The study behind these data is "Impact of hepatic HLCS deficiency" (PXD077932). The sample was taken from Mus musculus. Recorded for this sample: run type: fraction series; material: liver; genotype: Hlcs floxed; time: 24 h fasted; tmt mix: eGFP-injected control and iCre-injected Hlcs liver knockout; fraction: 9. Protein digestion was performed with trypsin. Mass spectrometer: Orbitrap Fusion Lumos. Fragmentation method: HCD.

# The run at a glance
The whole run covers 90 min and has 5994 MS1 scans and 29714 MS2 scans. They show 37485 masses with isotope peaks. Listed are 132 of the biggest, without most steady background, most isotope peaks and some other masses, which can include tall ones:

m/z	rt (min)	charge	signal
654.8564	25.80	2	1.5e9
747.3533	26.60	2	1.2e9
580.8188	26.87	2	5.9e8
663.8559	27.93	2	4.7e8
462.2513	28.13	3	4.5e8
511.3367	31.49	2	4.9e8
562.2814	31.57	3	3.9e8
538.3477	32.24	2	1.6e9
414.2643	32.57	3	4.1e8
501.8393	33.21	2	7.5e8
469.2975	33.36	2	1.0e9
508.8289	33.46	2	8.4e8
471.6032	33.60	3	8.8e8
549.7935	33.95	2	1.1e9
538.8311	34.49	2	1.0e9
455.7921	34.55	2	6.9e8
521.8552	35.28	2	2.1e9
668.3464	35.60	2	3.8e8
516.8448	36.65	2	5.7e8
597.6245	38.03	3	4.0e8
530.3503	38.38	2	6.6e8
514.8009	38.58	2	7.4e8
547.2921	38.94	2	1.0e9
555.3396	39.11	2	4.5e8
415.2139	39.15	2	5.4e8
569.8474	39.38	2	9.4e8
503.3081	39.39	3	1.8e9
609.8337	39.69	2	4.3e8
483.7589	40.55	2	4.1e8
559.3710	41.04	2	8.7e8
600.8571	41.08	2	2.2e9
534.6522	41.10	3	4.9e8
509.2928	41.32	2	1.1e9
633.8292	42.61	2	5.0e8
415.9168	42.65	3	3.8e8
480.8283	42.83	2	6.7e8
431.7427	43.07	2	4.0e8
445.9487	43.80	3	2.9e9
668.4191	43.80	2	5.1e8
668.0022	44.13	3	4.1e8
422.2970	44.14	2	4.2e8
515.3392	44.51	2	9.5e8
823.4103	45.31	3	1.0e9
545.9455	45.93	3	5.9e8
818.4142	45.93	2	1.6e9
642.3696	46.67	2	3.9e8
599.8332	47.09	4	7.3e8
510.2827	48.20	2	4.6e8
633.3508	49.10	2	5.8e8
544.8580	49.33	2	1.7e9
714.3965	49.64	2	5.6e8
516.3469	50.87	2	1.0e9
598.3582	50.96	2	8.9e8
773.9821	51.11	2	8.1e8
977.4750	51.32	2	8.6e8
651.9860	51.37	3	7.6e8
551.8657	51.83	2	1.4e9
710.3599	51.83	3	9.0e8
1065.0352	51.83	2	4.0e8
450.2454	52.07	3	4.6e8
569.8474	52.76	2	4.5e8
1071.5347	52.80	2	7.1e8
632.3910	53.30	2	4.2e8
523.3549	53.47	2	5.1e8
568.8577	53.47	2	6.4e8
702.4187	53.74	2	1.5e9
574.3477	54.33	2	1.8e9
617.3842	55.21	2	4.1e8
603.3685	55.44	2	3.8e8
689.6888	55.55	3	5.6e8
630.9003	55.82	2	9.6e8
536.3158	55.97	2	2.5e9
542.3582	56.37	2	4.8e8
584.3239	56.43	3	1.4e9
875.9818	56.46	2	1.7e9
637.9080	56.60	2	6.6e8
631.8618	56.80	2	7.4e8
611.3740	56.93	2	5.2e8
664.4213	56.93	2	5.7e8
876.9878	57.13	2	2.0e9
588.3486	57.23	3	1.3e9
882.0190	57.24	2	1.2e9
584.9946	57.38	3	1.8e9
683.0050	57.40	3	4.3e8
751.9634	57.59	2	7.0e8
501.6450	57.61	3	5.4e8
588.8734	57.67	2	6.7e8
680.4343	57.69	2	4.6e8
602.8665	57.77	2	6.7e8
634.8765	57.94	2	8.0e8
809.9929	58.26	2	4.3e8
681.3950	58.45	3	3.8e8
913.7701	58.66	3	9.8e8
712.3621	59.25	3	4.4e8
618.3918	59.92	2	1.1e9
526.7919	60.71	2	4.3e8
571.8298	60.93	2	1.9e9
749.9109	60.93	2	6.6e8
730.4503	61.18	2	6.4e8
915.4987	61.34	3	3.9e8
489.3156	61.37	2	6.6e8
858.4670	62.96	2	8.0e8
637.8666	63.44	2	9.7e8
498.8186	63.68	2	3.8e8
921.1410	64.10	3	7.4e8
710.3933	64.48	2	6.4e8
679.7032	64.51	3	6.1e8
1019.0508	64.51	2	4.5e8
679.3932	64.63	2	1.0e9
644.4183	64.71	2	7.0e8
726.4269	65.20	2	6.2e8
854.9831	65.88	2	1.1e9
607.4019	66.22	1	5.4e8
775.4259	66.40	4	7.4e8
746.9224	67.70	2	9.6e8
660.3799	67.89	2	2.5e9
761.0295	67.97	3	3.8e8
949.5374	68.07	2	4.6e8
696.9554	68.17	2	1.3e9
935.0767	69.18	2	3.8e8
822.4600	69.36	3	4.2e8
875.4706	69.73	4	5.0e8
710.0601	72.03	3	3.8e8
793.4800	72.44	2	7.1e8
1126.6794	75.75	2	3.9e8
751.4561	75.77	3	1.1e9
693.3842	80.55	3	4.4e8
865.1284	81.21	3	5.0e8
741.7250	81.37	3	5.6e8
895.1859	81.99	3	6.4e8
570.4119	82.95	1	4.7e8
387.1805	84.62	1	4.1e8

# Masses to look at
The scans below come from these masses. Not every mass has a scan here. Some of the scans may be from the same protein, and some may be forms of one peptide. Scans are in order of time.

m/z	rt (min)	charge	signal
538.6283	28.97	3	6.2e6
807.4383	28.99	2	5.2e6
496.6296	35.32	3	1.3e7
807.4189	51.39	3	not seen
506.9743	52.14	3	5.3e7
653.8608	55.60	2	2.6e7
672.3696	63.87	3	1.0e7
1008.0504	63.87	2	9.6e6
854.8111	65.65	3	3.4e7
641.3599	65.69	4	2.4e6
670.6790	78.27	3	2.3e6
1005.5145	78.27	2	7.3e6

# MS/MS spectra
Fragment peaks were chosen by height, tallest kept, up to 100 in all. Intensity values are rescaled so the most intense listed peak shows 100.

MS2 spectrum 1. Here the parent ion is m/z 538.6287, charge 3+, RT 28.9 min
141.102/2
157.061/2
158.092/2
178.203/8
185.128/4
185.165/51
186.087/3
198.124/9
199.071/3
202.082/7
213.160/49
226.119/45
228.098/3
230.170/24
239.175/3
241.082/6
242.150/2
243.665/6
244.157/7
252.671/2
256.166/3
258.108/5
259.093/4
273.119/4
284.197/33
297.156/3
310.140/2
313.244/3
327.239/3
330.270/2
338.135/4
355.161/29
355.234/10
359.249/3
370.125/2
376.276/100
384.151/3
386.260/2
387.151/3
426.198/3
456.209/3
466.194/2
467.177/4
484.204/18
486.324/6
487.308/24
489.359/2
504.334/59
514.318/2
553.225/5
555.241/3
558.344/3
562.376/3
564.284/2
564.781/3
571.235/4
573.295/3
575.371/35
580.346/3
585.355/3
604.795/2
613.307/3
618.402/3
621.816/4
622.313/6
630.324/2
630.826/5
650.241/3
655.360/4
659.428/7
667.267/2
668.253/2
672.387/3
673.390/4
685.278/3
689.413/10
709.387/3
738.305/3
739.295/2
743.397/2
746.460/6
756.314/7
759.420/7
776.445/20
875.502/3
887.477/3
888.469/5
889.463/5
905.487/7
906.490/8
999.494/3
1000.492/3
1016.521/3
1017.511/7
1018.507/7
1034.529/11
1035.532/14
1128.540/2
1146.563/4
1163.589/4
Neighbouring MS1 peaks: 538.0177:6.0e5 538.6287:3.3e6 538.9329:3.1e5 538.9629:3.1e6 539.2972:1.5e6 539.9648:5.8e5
Fragment assignments: {"y1 +K[TMT6plex]": 376.276, "y2 +Q": 504.334, "y2^2": 252.671, "y3 +A": 575.371, "y4 +N": 689.413, "y5 +S": 776.445, "y6 +E": 905.487, "y7 +E": 1034.529, "y9^2 +PQ": 630.324, "b2 +VL": 213.160, "b3 +A": 284.197, "b4 +A": 355.234, "b6 +PQ": 580.346, "b7 +E": 709.387, "y1-NH3": 359.249, "y2-H2O": 486.324, "y2-NH3": 487.308, "y2-NH3^2": 244.157, "y3-NH3": 558.344, "y4-NH3": 672.387, "y5-NH3": 759.420, "y6-H2O": 887.477, "y6-NH3": 888.469, "y7-H2O": 1016.521, "y7-NH3": 1017.511, "y9-NH3^2": 621.816, "a2": 185.165, "a4": 327.239, "internal NA-CO": 158.092, "internal LA": 185.128, "internal NA": 186.087, "internal PQ-CO": 198.124, "internal SN": 202.082, "internal PQ": 226.119, "internal EE-H2O": 241.082, "internal LAA": 256.166, "internal QE": 258.108, "internal EE": 259.093, "internal SNA": 273.119, "internal APQ": 297.156, "internal PQE": 355.161, "internal QEE": 387.151, "internal APQE": 426.198, "internal PQEE": 484.204, "internal PQEES": 571.235, "internal PQEESN": 685.278, "cleaved tag": 230.170, "y9-NH3^2 13C": 622.313, "y7-NH3 13C": 1018.507, "y7 13C": 1035.532}
Leading candidate: VLAAPQEESNAQK[TMT6plex] [0.99]
Source protein: Lipid droplet-associated hydrolase (Ldah, Q8BVA5)

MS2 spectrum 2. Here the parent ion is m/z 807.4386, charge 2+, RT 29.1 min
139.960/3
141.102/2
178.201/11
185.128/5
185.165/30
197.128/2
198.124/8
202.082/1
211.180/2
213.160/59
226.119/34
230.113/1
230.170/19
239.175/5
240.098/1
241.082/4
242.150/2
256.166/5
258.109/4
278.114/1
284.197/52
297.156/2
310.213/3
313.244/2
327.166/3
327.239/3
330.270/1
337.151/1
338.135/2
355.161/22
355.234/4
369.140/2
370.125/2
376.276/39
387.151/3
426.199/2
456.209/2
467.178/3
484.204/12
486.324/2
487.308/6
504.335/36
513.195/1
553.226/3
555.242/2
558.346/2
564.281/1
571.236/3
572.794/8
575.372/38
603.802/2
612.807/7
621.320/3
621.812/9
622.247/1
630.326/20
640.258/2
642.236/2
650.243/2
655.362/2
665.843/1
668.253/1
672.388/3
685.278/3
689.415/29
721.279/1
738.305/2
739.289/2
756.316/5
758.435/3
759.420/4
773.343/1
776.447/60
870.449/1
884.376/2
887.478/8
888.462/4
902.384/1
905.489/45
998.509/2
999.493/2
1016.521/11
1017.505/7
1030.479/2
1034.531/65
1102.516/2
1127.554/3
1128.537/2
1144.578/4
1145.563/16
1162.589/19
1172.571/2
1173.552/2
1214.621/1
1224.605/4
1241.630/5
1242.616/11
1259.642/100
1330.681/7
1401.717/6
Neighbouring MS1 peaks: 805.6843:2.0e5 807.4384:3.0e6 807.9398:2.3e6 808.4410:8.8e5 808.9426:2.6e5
The same neutral mass as scan 1, at another charge and at about the same time. Shared peaks include scan 1's y1, y2, y3, y4, y5, y6, y7 and y9^2.
Fragment assignments: {"y1 +K[TMT6plex]": 376.276, "y2 +Q": 504.335, "y3 +A": 575.372, "y4 +N": 689.415, "y5 +S": 776.447, "y6 +E": 905.489, "y7 +E": 1034.531, "y8 +Q": 1162.589, "y9 +P": 1259.642, "y9^2": 630.326, "y10 +A": 1330.681, "y10^2": 665.843, "y11 +A": 1401.717, "b2 +VL": 213.160, "b3 +A": 284.197, "b4 +A": 355.234, "y2-H2O": 486.324, "y2-NH3": 487.308, "y3-NH3": 558.346, "y4-NH3": 672.388, "y5-H2O": 758.435, "y5-NH3": 759.420, "y6-H2O": 887.478, "y6-NH3": 888.462, "y7-H2O": 1016.521, "y7-NH3": 1017.505, "y8-H2O": 1144.578, "y8-NH3": 1145.563, "y8-H2O^2": 572.794, "y9-H2O": 1241.630, "y9-NH3": 1242.616, "y9-H2O^2": 621.320, "y9-NH3^2": 621.812, "a2": 185.165, "a4": 327.239, "internal LA": 185.128, "internal PQ-CO": 198.124, "internal SN": 202.082, "internal PQ": 226.119, "internal QE-CO": 230.113, "internal QE-H2O": 240.098, "internal LAA": 256.166, "internal QE": 258.109, "internal APQ": 297.156, "internal PQE-H2O": 337.151, "internal PQE": 355.161, "internal QEE-H2O": 369.140, "internal QEE": 387.151, "internal APQE": 426.199, "internal PQEE": 484.204, "internal PQEES": 571.236, "internal PQEESN": 685.278, "cleaved tag": 230.170}
Leading candidate: VLAAPQEESNAQK[TMT6plex] [0.99]
Source protein: Lipid droplet-associated hydrolase (Ldah, Q8BVA5)

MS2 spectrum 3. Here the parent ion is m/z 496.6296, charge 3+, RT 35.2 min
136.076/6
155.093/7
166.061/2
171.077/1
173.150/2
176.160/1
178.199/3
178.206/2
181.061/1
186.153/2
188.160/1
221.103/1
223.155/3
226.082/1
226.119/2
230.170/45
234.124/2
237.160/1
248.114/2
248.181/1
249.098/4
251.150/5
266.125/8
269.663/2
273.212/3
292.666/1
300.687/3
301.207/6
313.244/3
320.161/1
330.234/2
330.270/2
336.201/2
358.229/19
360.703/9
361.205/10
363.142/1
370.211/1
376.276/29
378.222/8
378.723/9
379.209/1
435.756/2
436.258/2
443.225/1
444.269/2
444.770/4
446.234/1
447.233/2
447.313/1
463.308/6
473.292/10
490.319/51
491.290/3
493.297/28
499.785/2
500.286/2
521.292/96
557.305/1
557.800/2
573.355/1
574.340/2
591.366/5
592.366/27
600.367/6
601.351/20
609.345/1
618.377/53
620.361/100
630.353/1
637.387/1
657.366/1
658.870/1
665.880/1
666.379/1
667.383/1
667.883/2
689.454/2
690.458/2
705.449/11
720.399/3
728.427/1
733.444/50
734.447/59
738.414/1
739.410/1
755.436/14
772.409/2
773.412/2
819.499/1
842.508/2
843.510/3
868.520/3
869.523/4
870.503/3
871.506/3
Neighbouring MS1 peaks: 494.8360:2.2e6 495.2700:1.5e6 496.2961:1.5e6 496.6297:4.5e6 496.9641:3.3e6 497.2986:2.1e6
Fragment assignments: {"y1 +K[TMT6plex]": 376.276, "y2 +N": 490.319, "y3 +Q": 618.377, "y4 +H": 755.436, "y4^2": 378.222, "y5 +L": 868.520, "b1 +[TMT6plex]-A": 301.207, "b2 +G": 358.229, "b3 +Y": 521.292, "b4 +V": 620.361, "b5 +L": 733.444, "b6 +H": 870.503, "b6^2": 435.756, "b7^2 +Q": 499.785, "y2-NH3": 473.292, "y3-H2O": 600.367, "y3-NH3": 601.351, "y4-NH3": 738.414, "a1": 273.212, "a2": 330.234, "a3": 493.297, "a4": 592.366, "a5": 705.449, "a6": 842.508, "internal LH-CO": 223.155, "internal LH": 251.150, "internal HQ": 266.125, "internal GYV": 320.161, "internal LHQ": 379.209, "imm. Y": 136.076, "cleaved tag": 230.170, "y5 13C": 869.523, "b6 13C": 871.506}
Leading candidate: [TMT6plex]-AGYVLHQNK[TMT6plex] [0.99]
Source protein: Mannan-binding lectin serine protease 2 (Masp2, Q91WP0)

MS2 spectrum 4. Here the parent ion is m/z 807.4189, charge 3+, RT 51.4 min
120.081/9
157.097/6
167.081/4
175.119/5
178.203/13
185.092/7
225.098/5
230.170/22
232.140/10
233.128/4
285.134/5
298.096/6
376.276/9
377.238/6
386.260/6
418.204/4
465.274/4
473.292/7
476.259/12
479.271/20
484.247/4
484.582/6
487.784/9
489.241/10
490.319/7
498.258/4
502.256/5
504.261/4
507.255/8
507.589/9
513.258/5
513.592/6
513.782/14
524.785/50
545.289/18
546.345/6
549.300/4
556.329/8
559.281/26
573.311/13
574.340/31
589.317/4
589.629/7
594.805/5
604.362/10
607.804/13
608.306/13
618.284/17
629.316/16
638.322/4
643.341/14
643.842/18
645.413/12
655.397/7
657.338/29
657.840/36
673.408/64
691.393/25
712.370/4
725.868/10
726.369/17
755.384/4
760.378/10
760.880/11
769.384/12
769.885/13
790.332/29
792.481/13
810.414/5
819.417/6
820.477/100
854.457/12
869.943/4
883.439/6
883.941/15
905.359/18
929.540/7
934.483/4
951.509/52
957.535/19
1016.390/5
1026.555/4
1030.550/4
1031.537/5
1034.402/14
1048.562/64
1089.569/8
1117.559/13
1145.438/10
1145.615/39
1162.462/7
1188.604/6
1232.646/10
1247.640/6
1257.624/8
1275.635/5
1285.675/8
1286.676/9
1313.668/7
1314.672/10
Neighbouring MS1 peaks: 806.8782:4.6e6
Fragment assignments: {"y1 +K[TMT6plex]": 376.276, "y2 +N": 490.319, "y3 +N": 604.362, "y4 +S": 691.393, "y5 +Y": 854.457, "y6 +P": 951.509, "y6^2": 476.259, "y7 +P": 1048.562, "y7^2": 524.785, "y8 +P": 1145.615, "y8^2": 573.311, "y9 +S": 1232.646, "b2 +[TMT6plex]-GV": 386.260, "b3 +S": 473.292, "b4 +T": 574.340, "b5 +V": 673.408, "b6 +F": 820.477, "b7 +H": 957.535, "b7^2": 479.271, "b8 +C[Carbamidomethyl]": 1117.559, "b8^2": 559.281, "b9 +A": 1188.604, "b9^2": 594.805, "b10 +S": 1275.635, "b10^2": 638.322, "y6-NH3": 934.483, "y7-H2O": 1030.550, "y7-NH3": 1031.537, "y10-H2O": 1285.675, "y10-H2O^2": 643.341, "b4-H2O": 556.329, "b5-H2O": 655.397, "b10-H2O": 1257.624, "b10-H2O^2": 629.316, "b12-H2O^2": 726.369, "a4": 546.345, "a5": 645.413, "a6": 792.481, "a7": 929.540, "a8": 1089.569, "a10": 1247.640, "internal SP-CO": 157.097, "internal SP-H2O": 167.081, "internal SP": 185.092, "internal FH": 285.134, "internal HC[Carbamidomethyl]": 298.096, "imm. F": 120.081, "cleaved tag": 230.170, "y10-H2O^2 13C": 643.842, "y10-H2O 13C": 1286.676}
Leading candidate: [TMT6plex]-GVSTVFHC[Carbamidomethyl]ASPPPYSNNK[TMT6plex] [0.99]
Source protein: Sterol-4-alpha-carboxylate 3-dehydrogenase, decarboxylating (Nsdhl, Q9R1J0)

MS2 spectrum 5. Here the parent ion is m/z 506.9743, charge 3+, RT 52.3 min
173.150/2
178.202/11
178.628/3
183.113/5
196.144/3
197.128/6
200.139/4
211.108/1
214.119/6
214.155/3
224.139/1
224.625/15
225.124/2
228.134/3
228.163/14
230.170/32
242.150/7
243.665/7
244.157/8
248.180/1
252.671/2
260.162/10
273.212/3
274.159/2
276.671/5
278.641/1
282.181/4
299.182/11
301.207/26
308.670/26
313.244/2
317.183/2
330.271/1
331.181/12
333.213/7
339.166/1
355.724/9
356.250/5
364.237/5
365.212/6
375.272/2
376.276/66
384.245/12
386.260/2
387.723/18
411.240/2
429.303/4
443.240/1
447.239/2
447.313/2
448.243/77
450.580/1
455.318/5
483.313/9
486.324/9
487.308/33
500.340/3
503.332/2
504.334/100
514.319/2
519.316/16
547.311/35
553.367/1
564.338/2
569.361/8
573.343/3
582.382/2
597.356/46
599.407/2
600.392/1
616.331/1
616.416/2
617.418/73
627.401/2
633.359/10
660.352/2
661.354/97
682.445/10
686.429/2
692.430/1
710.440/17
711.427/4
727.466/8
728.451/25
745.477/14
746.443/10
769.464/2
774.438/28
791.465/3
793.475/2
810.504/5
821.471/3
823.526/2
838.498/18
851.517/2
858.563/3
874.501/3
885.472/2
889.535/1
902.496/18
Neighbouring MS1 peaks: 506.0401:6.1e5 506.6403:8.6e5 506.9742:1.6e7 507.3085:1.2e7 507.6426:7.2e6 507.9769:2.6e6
Fragment assignments: {"y1 +K[TMT6plex]": 376.276, "y2 +Q": 504.334, "y2^2": 252.671, "y3 +I": 617.418, "y4 +Q": 745.477, "y5 +L": 858.563, "b1 +[TMT6plex]-A": 301.207, "b2 +M[Oxidation]": 448.243, "b3 +V": 547.311, "b4 +N": 661.354, "b5 +L": 774.438, "b6 +Q": 902.496, "y2-H2O": 486.324, "y2-NH3": 487.308, "y2-NH3^2": 244.157, "y3-H2O": 599.407, "y3-NH3": 600.392, "y4-H2O": 727.466, "y4-NH3": 728.451, "b2-CH4SO": 384.245, "b3-CH4SO": 483.313, "b4-CH4SO": 597.356, "b5-CH4SO": 710.440, "b6-CH4SO": 838.498, "b6-NH3": 885.472, "a1": 273.212, "a3": 519.316, "a4": 633.359, "a5": 746.443, "a6": 874.501, "internal NL-CO": 200.139, "internal VN": 214.119, "internal LQ-CO": 214.155, "internal NL": 228.134, "internal LQ": 242.150, "cleaved tag": 230.170}
Leading candidate: [TMT6plex]-AM[Oxidation]VNLQIQK[TMT6plex] [0.99]
Source protein: CDGSH iron-sulfur domain-containing protein 1 (Cisd1, Q91WS0)

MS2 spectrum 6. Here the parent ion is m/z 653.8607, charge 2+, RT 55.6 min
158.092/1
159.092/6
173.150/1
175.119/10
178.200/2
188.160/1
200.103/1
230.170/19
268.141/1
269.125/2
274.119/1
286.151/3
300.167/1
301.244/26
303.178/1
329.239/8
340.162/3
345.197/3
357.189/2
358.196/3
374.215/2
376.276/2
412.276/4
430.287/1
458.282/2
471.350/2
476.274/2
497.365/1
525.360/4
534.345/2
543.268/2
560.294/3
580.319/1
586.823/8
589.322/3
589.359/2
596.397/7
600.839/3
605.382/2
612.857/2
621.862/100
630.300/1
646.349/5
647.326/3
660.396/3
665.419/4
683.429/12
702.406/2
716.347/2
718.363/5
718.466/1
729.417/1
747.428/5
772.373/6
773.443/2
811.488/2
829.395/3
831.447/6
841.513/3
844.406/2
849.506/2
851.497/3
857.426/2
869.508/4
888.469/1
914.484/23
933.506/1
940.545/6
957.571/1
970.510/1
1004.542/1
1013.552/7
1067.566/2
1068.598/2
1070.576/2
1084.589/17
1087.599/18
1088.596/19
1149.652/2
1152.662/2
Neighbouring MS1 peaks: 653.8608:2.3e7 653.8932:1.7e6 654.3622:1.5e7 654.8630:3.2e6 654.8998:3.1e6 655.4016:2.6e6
Fragment assignments: {"y1 +R": 175.119, "y2 +Q": 303.178, "y3 +A": 374.215, "y4 +W": 560.294, "y5 +S": 647.326, "y6 +A": 718.363, "y7 +L": 831.447, "b1 +[TMT6plex]-V": 329.239, "b2 +M[Oxidation]": 476.274, "b3 +L": 589.359, "b4 +A": 660.396, "b5 +S": 747.428, "b6 +W": 933.506, "b7 +A": 1004.542, "y1-NH3": 158.092, "y2-NH3": 286.151, "y3-NH3": 357.189, "y4-NH3": 543.268, "y5-NH3": 630.300, "y8-CH4SO": 914.484, "b2-CH4SO": 412.276, "b3-CH4SO": 525.360, "b4-CH4SO": 596.397, "b5-CH4SO": 683.429, "b5-H2O": 729.417, "b6-CH4SO": 869.508, "b7-CH4SO": 940.545, "b8-CH4SO": 1068.598, "a1": 301.244, "precursor-CH4SO^2": 621.862, "imm. W": 159.092, "cleaved tag": 230.170}
Leading candidate: [TMT6plex]-VM[Oxidation]LASWAQR [0.99]
Source protein: Ribosyldihydronicotinamide dehydrogenase [quinone] (Nqo2, Q9JI75)
Another precursor seems to contribute: [TMT6plex]-DIMLATGK[TMT6plex], charge 2, m/z 653.89; its peaks: y1 376.276, b2 458.282, y3 534.345, b3 589.322, y4 605.382, b4 702.406, y5 718.466, b5 773.443, y6 849.506

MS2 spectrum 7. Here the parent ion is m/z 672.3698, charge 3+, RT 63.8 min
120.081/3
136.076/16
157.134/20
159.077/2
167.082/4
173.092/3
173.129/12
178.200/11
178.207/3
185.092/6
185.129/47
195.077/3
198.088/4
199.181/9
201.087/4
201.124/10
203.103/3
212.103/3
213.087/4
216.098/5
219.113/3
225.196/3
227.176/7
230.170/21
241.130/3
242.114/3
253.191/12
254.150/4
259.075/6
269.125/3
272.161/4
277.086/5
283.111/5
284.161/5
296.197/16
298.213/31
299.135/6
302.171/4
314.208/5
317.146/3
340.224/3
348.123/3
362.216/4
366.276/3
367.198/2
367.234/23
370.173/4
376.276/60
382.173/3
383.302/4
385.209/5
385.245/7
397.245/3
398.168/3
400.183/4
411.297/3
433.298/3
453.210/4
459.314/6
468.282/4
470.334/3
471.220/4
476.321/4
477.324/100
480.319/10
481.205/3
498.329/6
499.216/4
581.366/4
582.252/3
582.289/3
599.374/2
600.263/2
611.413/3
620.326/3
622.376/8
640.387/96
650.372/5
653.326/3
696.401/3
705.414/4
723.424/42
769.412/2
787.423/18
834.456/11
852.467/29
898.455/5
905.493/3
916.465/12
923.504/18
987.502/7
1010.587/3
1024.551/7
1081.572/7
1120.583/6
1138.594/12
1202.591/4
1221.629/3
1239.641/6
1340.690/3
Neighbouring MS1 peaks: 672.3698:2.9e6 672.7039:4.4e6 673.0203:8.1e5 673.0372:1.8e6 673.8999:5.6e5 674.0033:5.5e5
Fragment assignments: {"y1 +K[TMT6plex]": 376.276, "y2 +T": 477.324, "y3 +Y": 640.387, "y4 +M[Oxidation]": 787.423, "y5 +E": 916.465, "y6 +A": 987.502, "y9 +GGT": 1202.591, "b2 +LA": 185.129, "b3 +L": 298.213, "b4 +L": 411.297, "b5 +S": 498.329, "b6 +L": 611.413, "y2-H2O": 459.314, "y3-H2O": 622.376, "y4-CH4SO": 723.424, "y4-H2O": 769.412, "y4-H2O^2": 385.209, "y5-CH4SO": 852.467, "y5-H2O": 898.455, "y6-CH4SO": 923.504, "y7-CH4SO": 1024.551, "y8-CH4SO": 1081.572, "y9-CH4SO": 1138.594, "y10-CH4SO": 1239.641, "y11-CH4SO": 1340.690, "b5-H2O": 480.319, "b11-H2O": 1010.587, "a2": 157.134, "a4": 383.302, "a5": 470.334, "internal TG": 159.077, "internal TA": 173.092, "internal LS-CO": 173.129, "internal TT-H2O": 185.092, "internal TGG-H2O": 198.088, "internal LL-CO": 199.181, "internal AE": 201.087, "internal LS": 201.124, "internal TT": 203.103, "internal TGG": 216.098, "internal LL": 227.176, "internal EM[Oxidation]-H2O": 259.075, "internal EM[Oxidation]": 277.086, "internal SLT-H2O": 284.161, "internal LLS-H2O": 296.197, "internal SLT": 302.171, "internal LLS": 314.208, "internal TTGG": 317.146, "internal AEM[Oxidation]": 348.123, "internal ALLS": 385.245, "imm. Y": 136.076, "cleaved tag": 230.170}
Leading candidate: LALLSLTTGGTAEM[Oxidation]YTK[TMT6plex] [0.99]
Source protein: Ribosyldihydronicotinamide dehydrogenase [quinone] (Nqo2, Q9JI75)

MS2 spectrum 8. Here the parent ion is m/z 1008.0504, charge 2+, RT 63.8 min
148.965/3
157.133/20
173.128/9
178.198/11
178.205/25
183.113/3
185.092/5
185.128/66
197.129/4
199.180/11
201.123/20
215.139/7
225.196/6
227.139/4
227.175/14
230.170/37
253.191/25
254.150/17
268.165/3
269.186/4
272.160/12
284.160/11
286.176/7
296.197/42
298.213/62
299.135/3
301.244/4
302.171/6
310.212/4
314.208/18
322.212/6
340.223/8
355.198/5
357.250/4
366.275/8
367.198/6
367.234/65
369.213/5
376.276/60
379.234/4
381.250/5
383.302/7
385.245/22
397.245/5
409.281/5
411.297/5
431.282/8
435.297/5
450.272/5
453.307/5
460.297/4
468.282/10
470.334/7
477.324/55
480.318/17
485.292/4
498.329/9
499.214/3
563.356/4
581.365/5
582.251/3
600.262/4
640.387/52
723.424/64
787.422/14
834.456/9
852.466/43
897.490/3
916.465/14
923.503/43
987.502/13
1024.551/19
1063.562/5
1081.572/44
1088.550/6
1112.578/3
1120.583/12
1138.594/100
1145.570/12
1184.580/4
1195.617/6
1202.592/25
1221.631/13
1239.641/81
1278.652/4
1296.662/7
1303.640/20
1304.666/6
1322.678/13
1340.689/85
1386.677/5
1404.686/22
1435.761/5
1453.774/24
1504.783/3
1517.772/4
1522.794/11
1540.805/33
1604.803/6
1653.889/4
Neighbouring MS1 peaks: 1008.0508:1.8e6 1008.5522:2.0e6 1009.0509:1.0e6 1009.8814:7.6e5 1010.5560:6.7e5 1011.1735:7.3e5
The same neutral mass as scan 7, in a different charge state and at about the same time. The peaks in common include that scan's b5, y1, y2, y3, y4, y5, y6 and y9.
Fragment assignments: {"y1 +K[TMT6plex]": 376.276, "y2 +T": 477.324, "y3 +Y": 640.387, "y4 +M[Oxidation]": 787.422, "y5 +E": 916.465, "y6 +A": 987.502, "y7 +T": 1088.550, "y8 +G": 1145.570, "y9 +G": 1202.592, "y10 +T": 1303.640, "y11 +T": 1404.686, "y12 +L": 1517.772, "y13 +S": 1604.803, "b2 +LA": 185.128, "b3 +L": 298.213, "b4 +L": 411.297, "b5 +S": 498.329, "y2-NH3": 460.297, "y4-CH4SO": 723.424, "y5-CH4SO": 852.466, "y6-CH4SO": 923.503, "y7-CH4SO": 1024.551, "y8-CH4SO": 1081.572, "y9-CH4SO": 1138.594, "y9-H2O": 1184.580, "y10-CH4SO": 1239.641, "y11-CH4SO": 1340.689, "y11-H2O": 1386.677, "y12-CH4SO": 1453.774, "y13-CH4SO": 1540.805, "y14-CH4SO": 1653.889, "b5-H2O": 480.318, "a2": 157.133, "a4": 383.302, "a5": 470.334, "internal SLT-H2O": 284.160, "internal LLS-H2O": 296.197, "internal SLT": 302.171, "internal LLS": 314.208, "internal ALLS": 385.245, "cleaved tag": 230.170}
Leading candidate: LALLSLTTGGTAEM[Oxidation]YTK[TMT6plex] [0.99]
Source protein: Ribosyldihydronicotinamide dehydrogenase [quinone] (Nqo2, Q9JI75)

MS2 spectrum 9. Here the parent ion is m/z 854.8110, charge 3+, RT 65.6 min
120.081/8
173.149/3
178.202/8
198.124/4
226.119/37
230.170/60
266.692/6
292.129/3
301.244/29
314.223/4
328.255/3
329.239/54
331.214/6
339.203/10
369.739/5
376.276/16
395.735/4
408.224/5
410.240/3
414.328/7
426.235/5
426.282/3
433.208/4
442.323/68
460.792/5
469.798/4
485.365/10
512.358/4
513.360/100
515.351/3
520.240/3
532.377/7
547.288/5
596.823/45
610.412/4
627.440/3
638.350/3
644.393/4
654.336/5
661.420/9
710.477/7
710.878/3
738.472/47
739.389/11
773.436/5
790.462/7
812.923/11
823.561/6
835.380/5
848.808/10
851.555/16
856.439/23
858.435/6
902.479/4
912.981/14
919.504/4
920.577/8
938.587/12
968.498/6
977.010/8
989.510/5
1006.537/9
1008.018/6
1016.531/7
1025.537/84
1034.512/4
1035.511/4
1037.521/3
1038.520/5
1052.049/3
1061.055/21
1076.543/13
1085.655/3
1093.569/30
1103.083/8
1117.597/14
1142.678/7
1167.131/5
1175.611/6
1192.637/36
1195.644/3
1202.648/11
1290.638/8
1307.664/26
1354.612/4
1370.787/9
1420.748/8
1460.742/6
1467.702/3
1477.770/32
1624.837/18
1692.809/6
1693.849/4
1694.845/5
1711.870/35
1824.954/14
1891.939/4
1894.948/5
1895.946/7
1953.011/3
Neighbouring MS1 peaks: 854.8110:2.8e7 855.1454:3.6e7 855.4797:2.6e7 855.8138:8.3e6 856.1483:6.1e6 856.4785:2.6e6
Fragment assignments: {"y1 +K[TMT6plex]": 376.276, "y2 +R": 532.377, "y2^2": 266.692, "y3 +E": 661.420, "y3^2": 331.214, "y4 +E": 790.462, "y4^2": 395.735, "y5 +E": 919.504, "y6 +S": 1006.537, "y7 +S": 1093.569, "y7^2": 547.288, "y8 +V": 1192.637, "y8^2": 596.823, "y9 +D": 1307.664, "y9^2": 654.336, "y10 +L": 1420.748, "y10^2": 710.878, "y11 +G": 1477.770, "y11^2": 739.389, "y12 +F": 1624.837, "y12^2": 812.923, "y13 +S": 1711.870, "y13^2": 856.439, "y14 +I": 1824.954, "y14^2": 912.981, "y15 +Q": 1953.011, "y15^2": 977.010, "y16^2 +P": 1025.537, "y17^2 +A": 1061.055, "y18^2 +L": 1117.597, "b1 +[TMT6plex]-V": 329.239, "b2 +L": 442.323, "b3 +A": 513.360, "b4 +P": 610.412, "b5 +Q": 738.472, "b6 +I": 851.555, "b7 +S": 938.587, "b8 +F": 1085.655, "b9 +G": 1142.678, "b11 +LD": 1370.787, "y2-NH3": 515.351, "y3-NH3": 644.393, "y4-NH3": 773.436, "y5-NH3": 902.479, "y6-NH3": 989.510, "y7-NH3": 1076.543, "y8-NH3": 1175.611, "y9-NH3": 1290.638, "y11-NH3": 1460.742, "y13-H2O": 1693.849, "y13-NH3": 1694.845, "y15-NH3^2": 968.498, "y16-H2O^2": 1016.531, "y17-H2O^2": 1052.049, "b7-H2O": 920.577, "a1": 301.244, "a2": 414.328, "a3": 485.365, "a5": 710.477, "a6": 823.561, "precursor-H2O^3": 848.808, "internal PQ-CO": 198.124, "internal PQ": 226.119, "internal SFG": 292.129, "internal PQI": 339.203, "internal LAPQ": 410.240, "internal PQIS": 426.235, "internal FGLD": 433.208, "imm. F": 120.081, "cleaved tag": 230.170}
Leading candidate: [TMT6plex]-VLAPQISFGLDVSSEEERK[TMT6plex] [0.99]
Source protein: Ribosyldihydronicotinamide dehydrogenase [quinone] (Nqo2, Q9JI75)

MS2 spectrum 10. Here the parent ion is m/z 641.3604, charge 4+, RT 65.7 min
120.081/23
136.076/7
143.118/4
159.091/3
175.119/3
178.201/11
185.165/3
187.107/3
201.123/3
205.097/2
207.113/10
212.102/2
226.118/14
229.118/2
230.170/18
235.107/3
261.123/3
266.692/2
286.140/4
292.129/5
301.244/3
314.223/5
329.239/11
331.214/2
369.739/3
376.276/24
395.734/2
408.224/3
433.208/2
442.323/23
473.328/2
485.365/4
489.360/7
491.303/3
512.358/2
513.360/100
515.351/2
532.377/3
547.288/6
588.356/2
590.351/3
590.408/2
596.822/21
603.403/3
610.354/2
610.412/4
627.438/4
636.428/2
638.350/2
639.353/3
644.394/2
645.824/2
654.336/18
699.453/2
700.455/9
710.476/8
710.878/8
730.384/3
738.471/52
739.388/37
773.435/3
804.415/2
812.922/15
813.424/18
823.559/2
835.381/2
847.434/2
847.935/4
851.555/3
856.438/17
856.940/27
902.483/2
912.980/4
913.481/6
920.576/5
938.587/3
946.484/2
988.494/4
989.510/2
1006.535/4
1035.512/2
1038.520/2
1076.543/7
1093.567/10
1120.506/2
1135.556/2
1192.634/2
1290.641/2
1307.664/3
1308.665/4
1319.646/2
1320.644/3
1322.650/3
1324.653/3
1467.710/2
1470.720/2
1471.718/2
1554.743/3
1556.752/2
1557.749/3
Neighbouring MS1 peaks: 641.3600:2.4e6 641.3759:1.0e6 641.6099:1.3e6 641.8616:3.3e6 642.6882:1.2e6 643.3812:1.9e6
Same neutral mass as scan 9, in a different charge state and at about the same time. Shared peaks include that scan's y8^2, y9, y9^2, y10^2, y11^2, y12^2, y13^2 and y14^2.
Fragment assignments: {"y1 +K[TMT6plex]": 376.276, "y2 +R": 532.377, "y2^2": 266.692, "y3^2 +E": 331.214, "y4^2 +E": 395.734, "y6 +SE": 1006.535, "y7 +S": 1093.567, "y7^2": 547.288, "y8 +V": 1192.634, "y8^2": 596.822, "y9 +D": 1307.664, "y9^2": 654.336, "y10^2 +L": 710.878, "y11^2 +G": 739.388, "y12^2 +F": 812.922, "y13^2 +S": 856.438, "y14^2 +I": 912.980, "b1 +[TMT6plex]-V": 329.239, "b2 +L": 442.323, "b3 +A": 513.360, "b4 +P": 610.412, "b5 +Q": 738.471, "b6 +I": 851.555, "b7 +S": 938.587, "y2-NH3": 515.351, "y3-NH3": 644.394, "y4-NH3": 773.435, "y5-NH3": 902.483, "y6-NH3": 989.510, "y7-NH3": 1076.543, "y9-NH3": 1290.641, "y9-NH3^2": 645.824, "y11-H2O^2": 730.384, "y12-NH3^2": 804.415, "y13-H2O^2": 847.434, "b7-H2O": 920.576, "a1": 301.244, "a3": 485.365, "a5": 710.476, "a6": 823.559, "internal VS": 187.107, "internal IS": 201.123, "internal FG": 205.097, "internal SF-CO": 207.113, "internal PQ": 226.118, "internal LD": 229.118, "internal SF": 235.107, "internal GLD": 286.140, "internal SFG": 292.129, "internal FGLD": 433.208, "imm. F": 120.081, "cleaved tag": 230.170, "y12^2 13C": 813.424, "y13^2 13C": 856.940, "y14^2 13C": 913.481, "y9 13C": 1308.665}
Leading candidate: [TMT6plex]-VLAPQISFGLDVSSEEERK[TMT6plex] [0.99]
Source protein: Ribosyldihydronicotinamide dehydrogenase [quinone] (Nqo2, Q9JI75)

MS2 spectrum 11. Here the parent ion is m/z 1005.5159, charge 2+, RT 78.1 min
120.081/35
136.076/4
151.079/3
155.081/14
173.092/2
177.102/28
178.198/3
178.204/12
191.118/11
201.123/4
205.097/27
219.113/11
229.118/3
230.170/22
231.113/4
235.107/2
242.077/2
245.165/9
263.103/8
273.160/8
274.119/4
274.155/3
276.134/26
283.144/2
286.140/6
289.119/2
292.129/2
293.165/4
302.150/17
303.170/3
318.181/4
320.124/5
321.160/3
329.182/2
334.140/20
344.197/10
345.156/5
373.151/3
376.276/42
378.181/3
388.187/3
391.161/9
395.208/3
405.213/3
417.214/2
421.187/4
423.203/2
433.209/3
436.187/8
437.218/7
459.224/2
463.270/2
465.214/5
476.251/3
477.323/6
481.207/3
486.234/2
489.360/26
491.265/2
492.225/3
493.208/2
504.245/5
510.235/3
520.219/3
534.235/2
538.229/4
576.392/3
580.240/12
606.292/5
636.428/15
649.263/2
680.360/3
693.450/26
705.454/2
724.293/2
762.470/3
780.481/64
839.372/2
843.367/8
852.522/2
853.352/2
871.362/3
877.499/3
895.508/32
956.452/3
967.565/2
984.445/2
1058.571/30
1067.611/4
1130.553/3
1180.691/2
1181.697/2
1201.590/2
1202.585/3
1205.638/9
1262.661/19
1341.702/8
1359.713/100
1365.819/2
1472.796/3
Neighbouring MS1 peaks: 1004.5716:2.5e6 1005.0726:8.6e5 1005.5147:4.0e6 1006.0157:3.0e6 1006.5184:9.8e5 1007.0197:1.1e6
Fragment assignments: {"y1 +K[TMT6plex]": 376.276, "y2 +L": 489.360, "y3 +F": 636.428, "y4 +G": 693.450, "y5 +S": 780.481, "y6 +D": 895.508, "y7 +Y": 1058.571, "y8 +F": 1205.638, "y9 +G": 1262.661, "y10 +P": 1359.713, "y10^2": 680.360, "y11 +I": 1472.796, "b2 +GF": 205.097, "b3 +A": 276.134, "b4 +F": 423.203, "b5 +D": 538.229, "y5-H2O": 762.470, "y6-H2O": 877.499, "y10-H2O": 1341.702, "b5-H2O": 520.219, "a2": 177.102, "a4": 395.208, "a5": 510.235, "internal PG": 155.081, "internal FA-CO": 191.118, "internal DI-CO": 201.123, "internal FA": 219.113, "internal DI": 229.118, "internal FD-CO": 235.107, "internal FD": 263.103, "internal SGF-H2O": 274.119, "internal SGF": 292.129, "internal PGF": 302.150, "internal GFL": 318.181, "internal AFD": 334.140, "internal SGFL": 405.213, "internal PGFY": 465.214, "internal FAFD": 481.207, "internal PGFYD": 580.240, "imm. F": 120.081, "imm. Y": 136.076, "cleaved tag": 230.170}
Leading candidate: GFAFDIPGFYDSGFLK[TMT6plex] [0.99]
Source protein: Ribosyldihydronicotinamide dehydrogenase [quinone] (Nqo2, Q9JI75)

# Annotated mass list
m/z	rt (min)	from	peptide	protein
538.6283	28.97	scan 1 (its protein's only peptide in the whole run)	VLAAPQEESNAQK[TMT6plex]	Ldah (rests on one peptide)
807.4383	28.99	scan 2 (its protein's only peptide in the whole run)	VLAAPQEESNAQK[TMT6plex]	Ldah (rests on one peptide)
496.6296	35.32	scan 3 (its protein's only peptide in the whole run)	[TMT6plex]-AGYVLHQNK[TMT6plex]	Masp2 (rests on one peptide)
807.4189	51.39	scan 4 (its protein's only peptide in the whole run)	[TMT6plex]-GVSTVFHC[Carbamidomethyl]ASPPPYSNNK[TMT6plex]	Nsdhl (rests on one peptide)
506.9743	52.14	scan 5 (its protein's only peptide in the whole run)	[TMT6plex]-AM[Oxidation]VNLQIQK[TMT6plex]	Cisd1 (rests on one peptide)
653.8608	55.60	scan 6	[TMT6plex]-VM[Oxidation]LASWAQR	Nqo2
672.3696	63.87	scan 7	LALLSLTTGGTAEM[Oxidation]YTK[TMT6plex]	Nqo2
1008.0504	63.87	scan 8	LALLSLTTGGTAEM[Oxidation]YTK[TMT6plex]	Nqo2
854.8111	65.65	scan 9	[TMT6plex]-VLAPQISFGLDVSSEEERK[TMT6plex]	Nqo2
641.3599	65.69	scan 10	[TMT6plex]-VLAPQISFGLDVSSEEERK[TMT6plex]	Nqo2
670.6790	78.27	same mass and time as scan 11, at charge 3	GFAFDIPGFYDSGFLK[TMT6plex]	Nqo2
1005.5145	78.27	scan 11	GFAFDIPGFYDSGFLK[TMT6plex]	Nqo2

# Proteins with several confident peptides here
- Scans 6, 7, 8, 9, 10 and 11: 4 peptides of Ribosyldihydronicotinamide dehydrogenase [quinone] (Nqo2, Q9JI75). These scans cover residues 124-139, 142-158 and 184-211 of its 231 residues.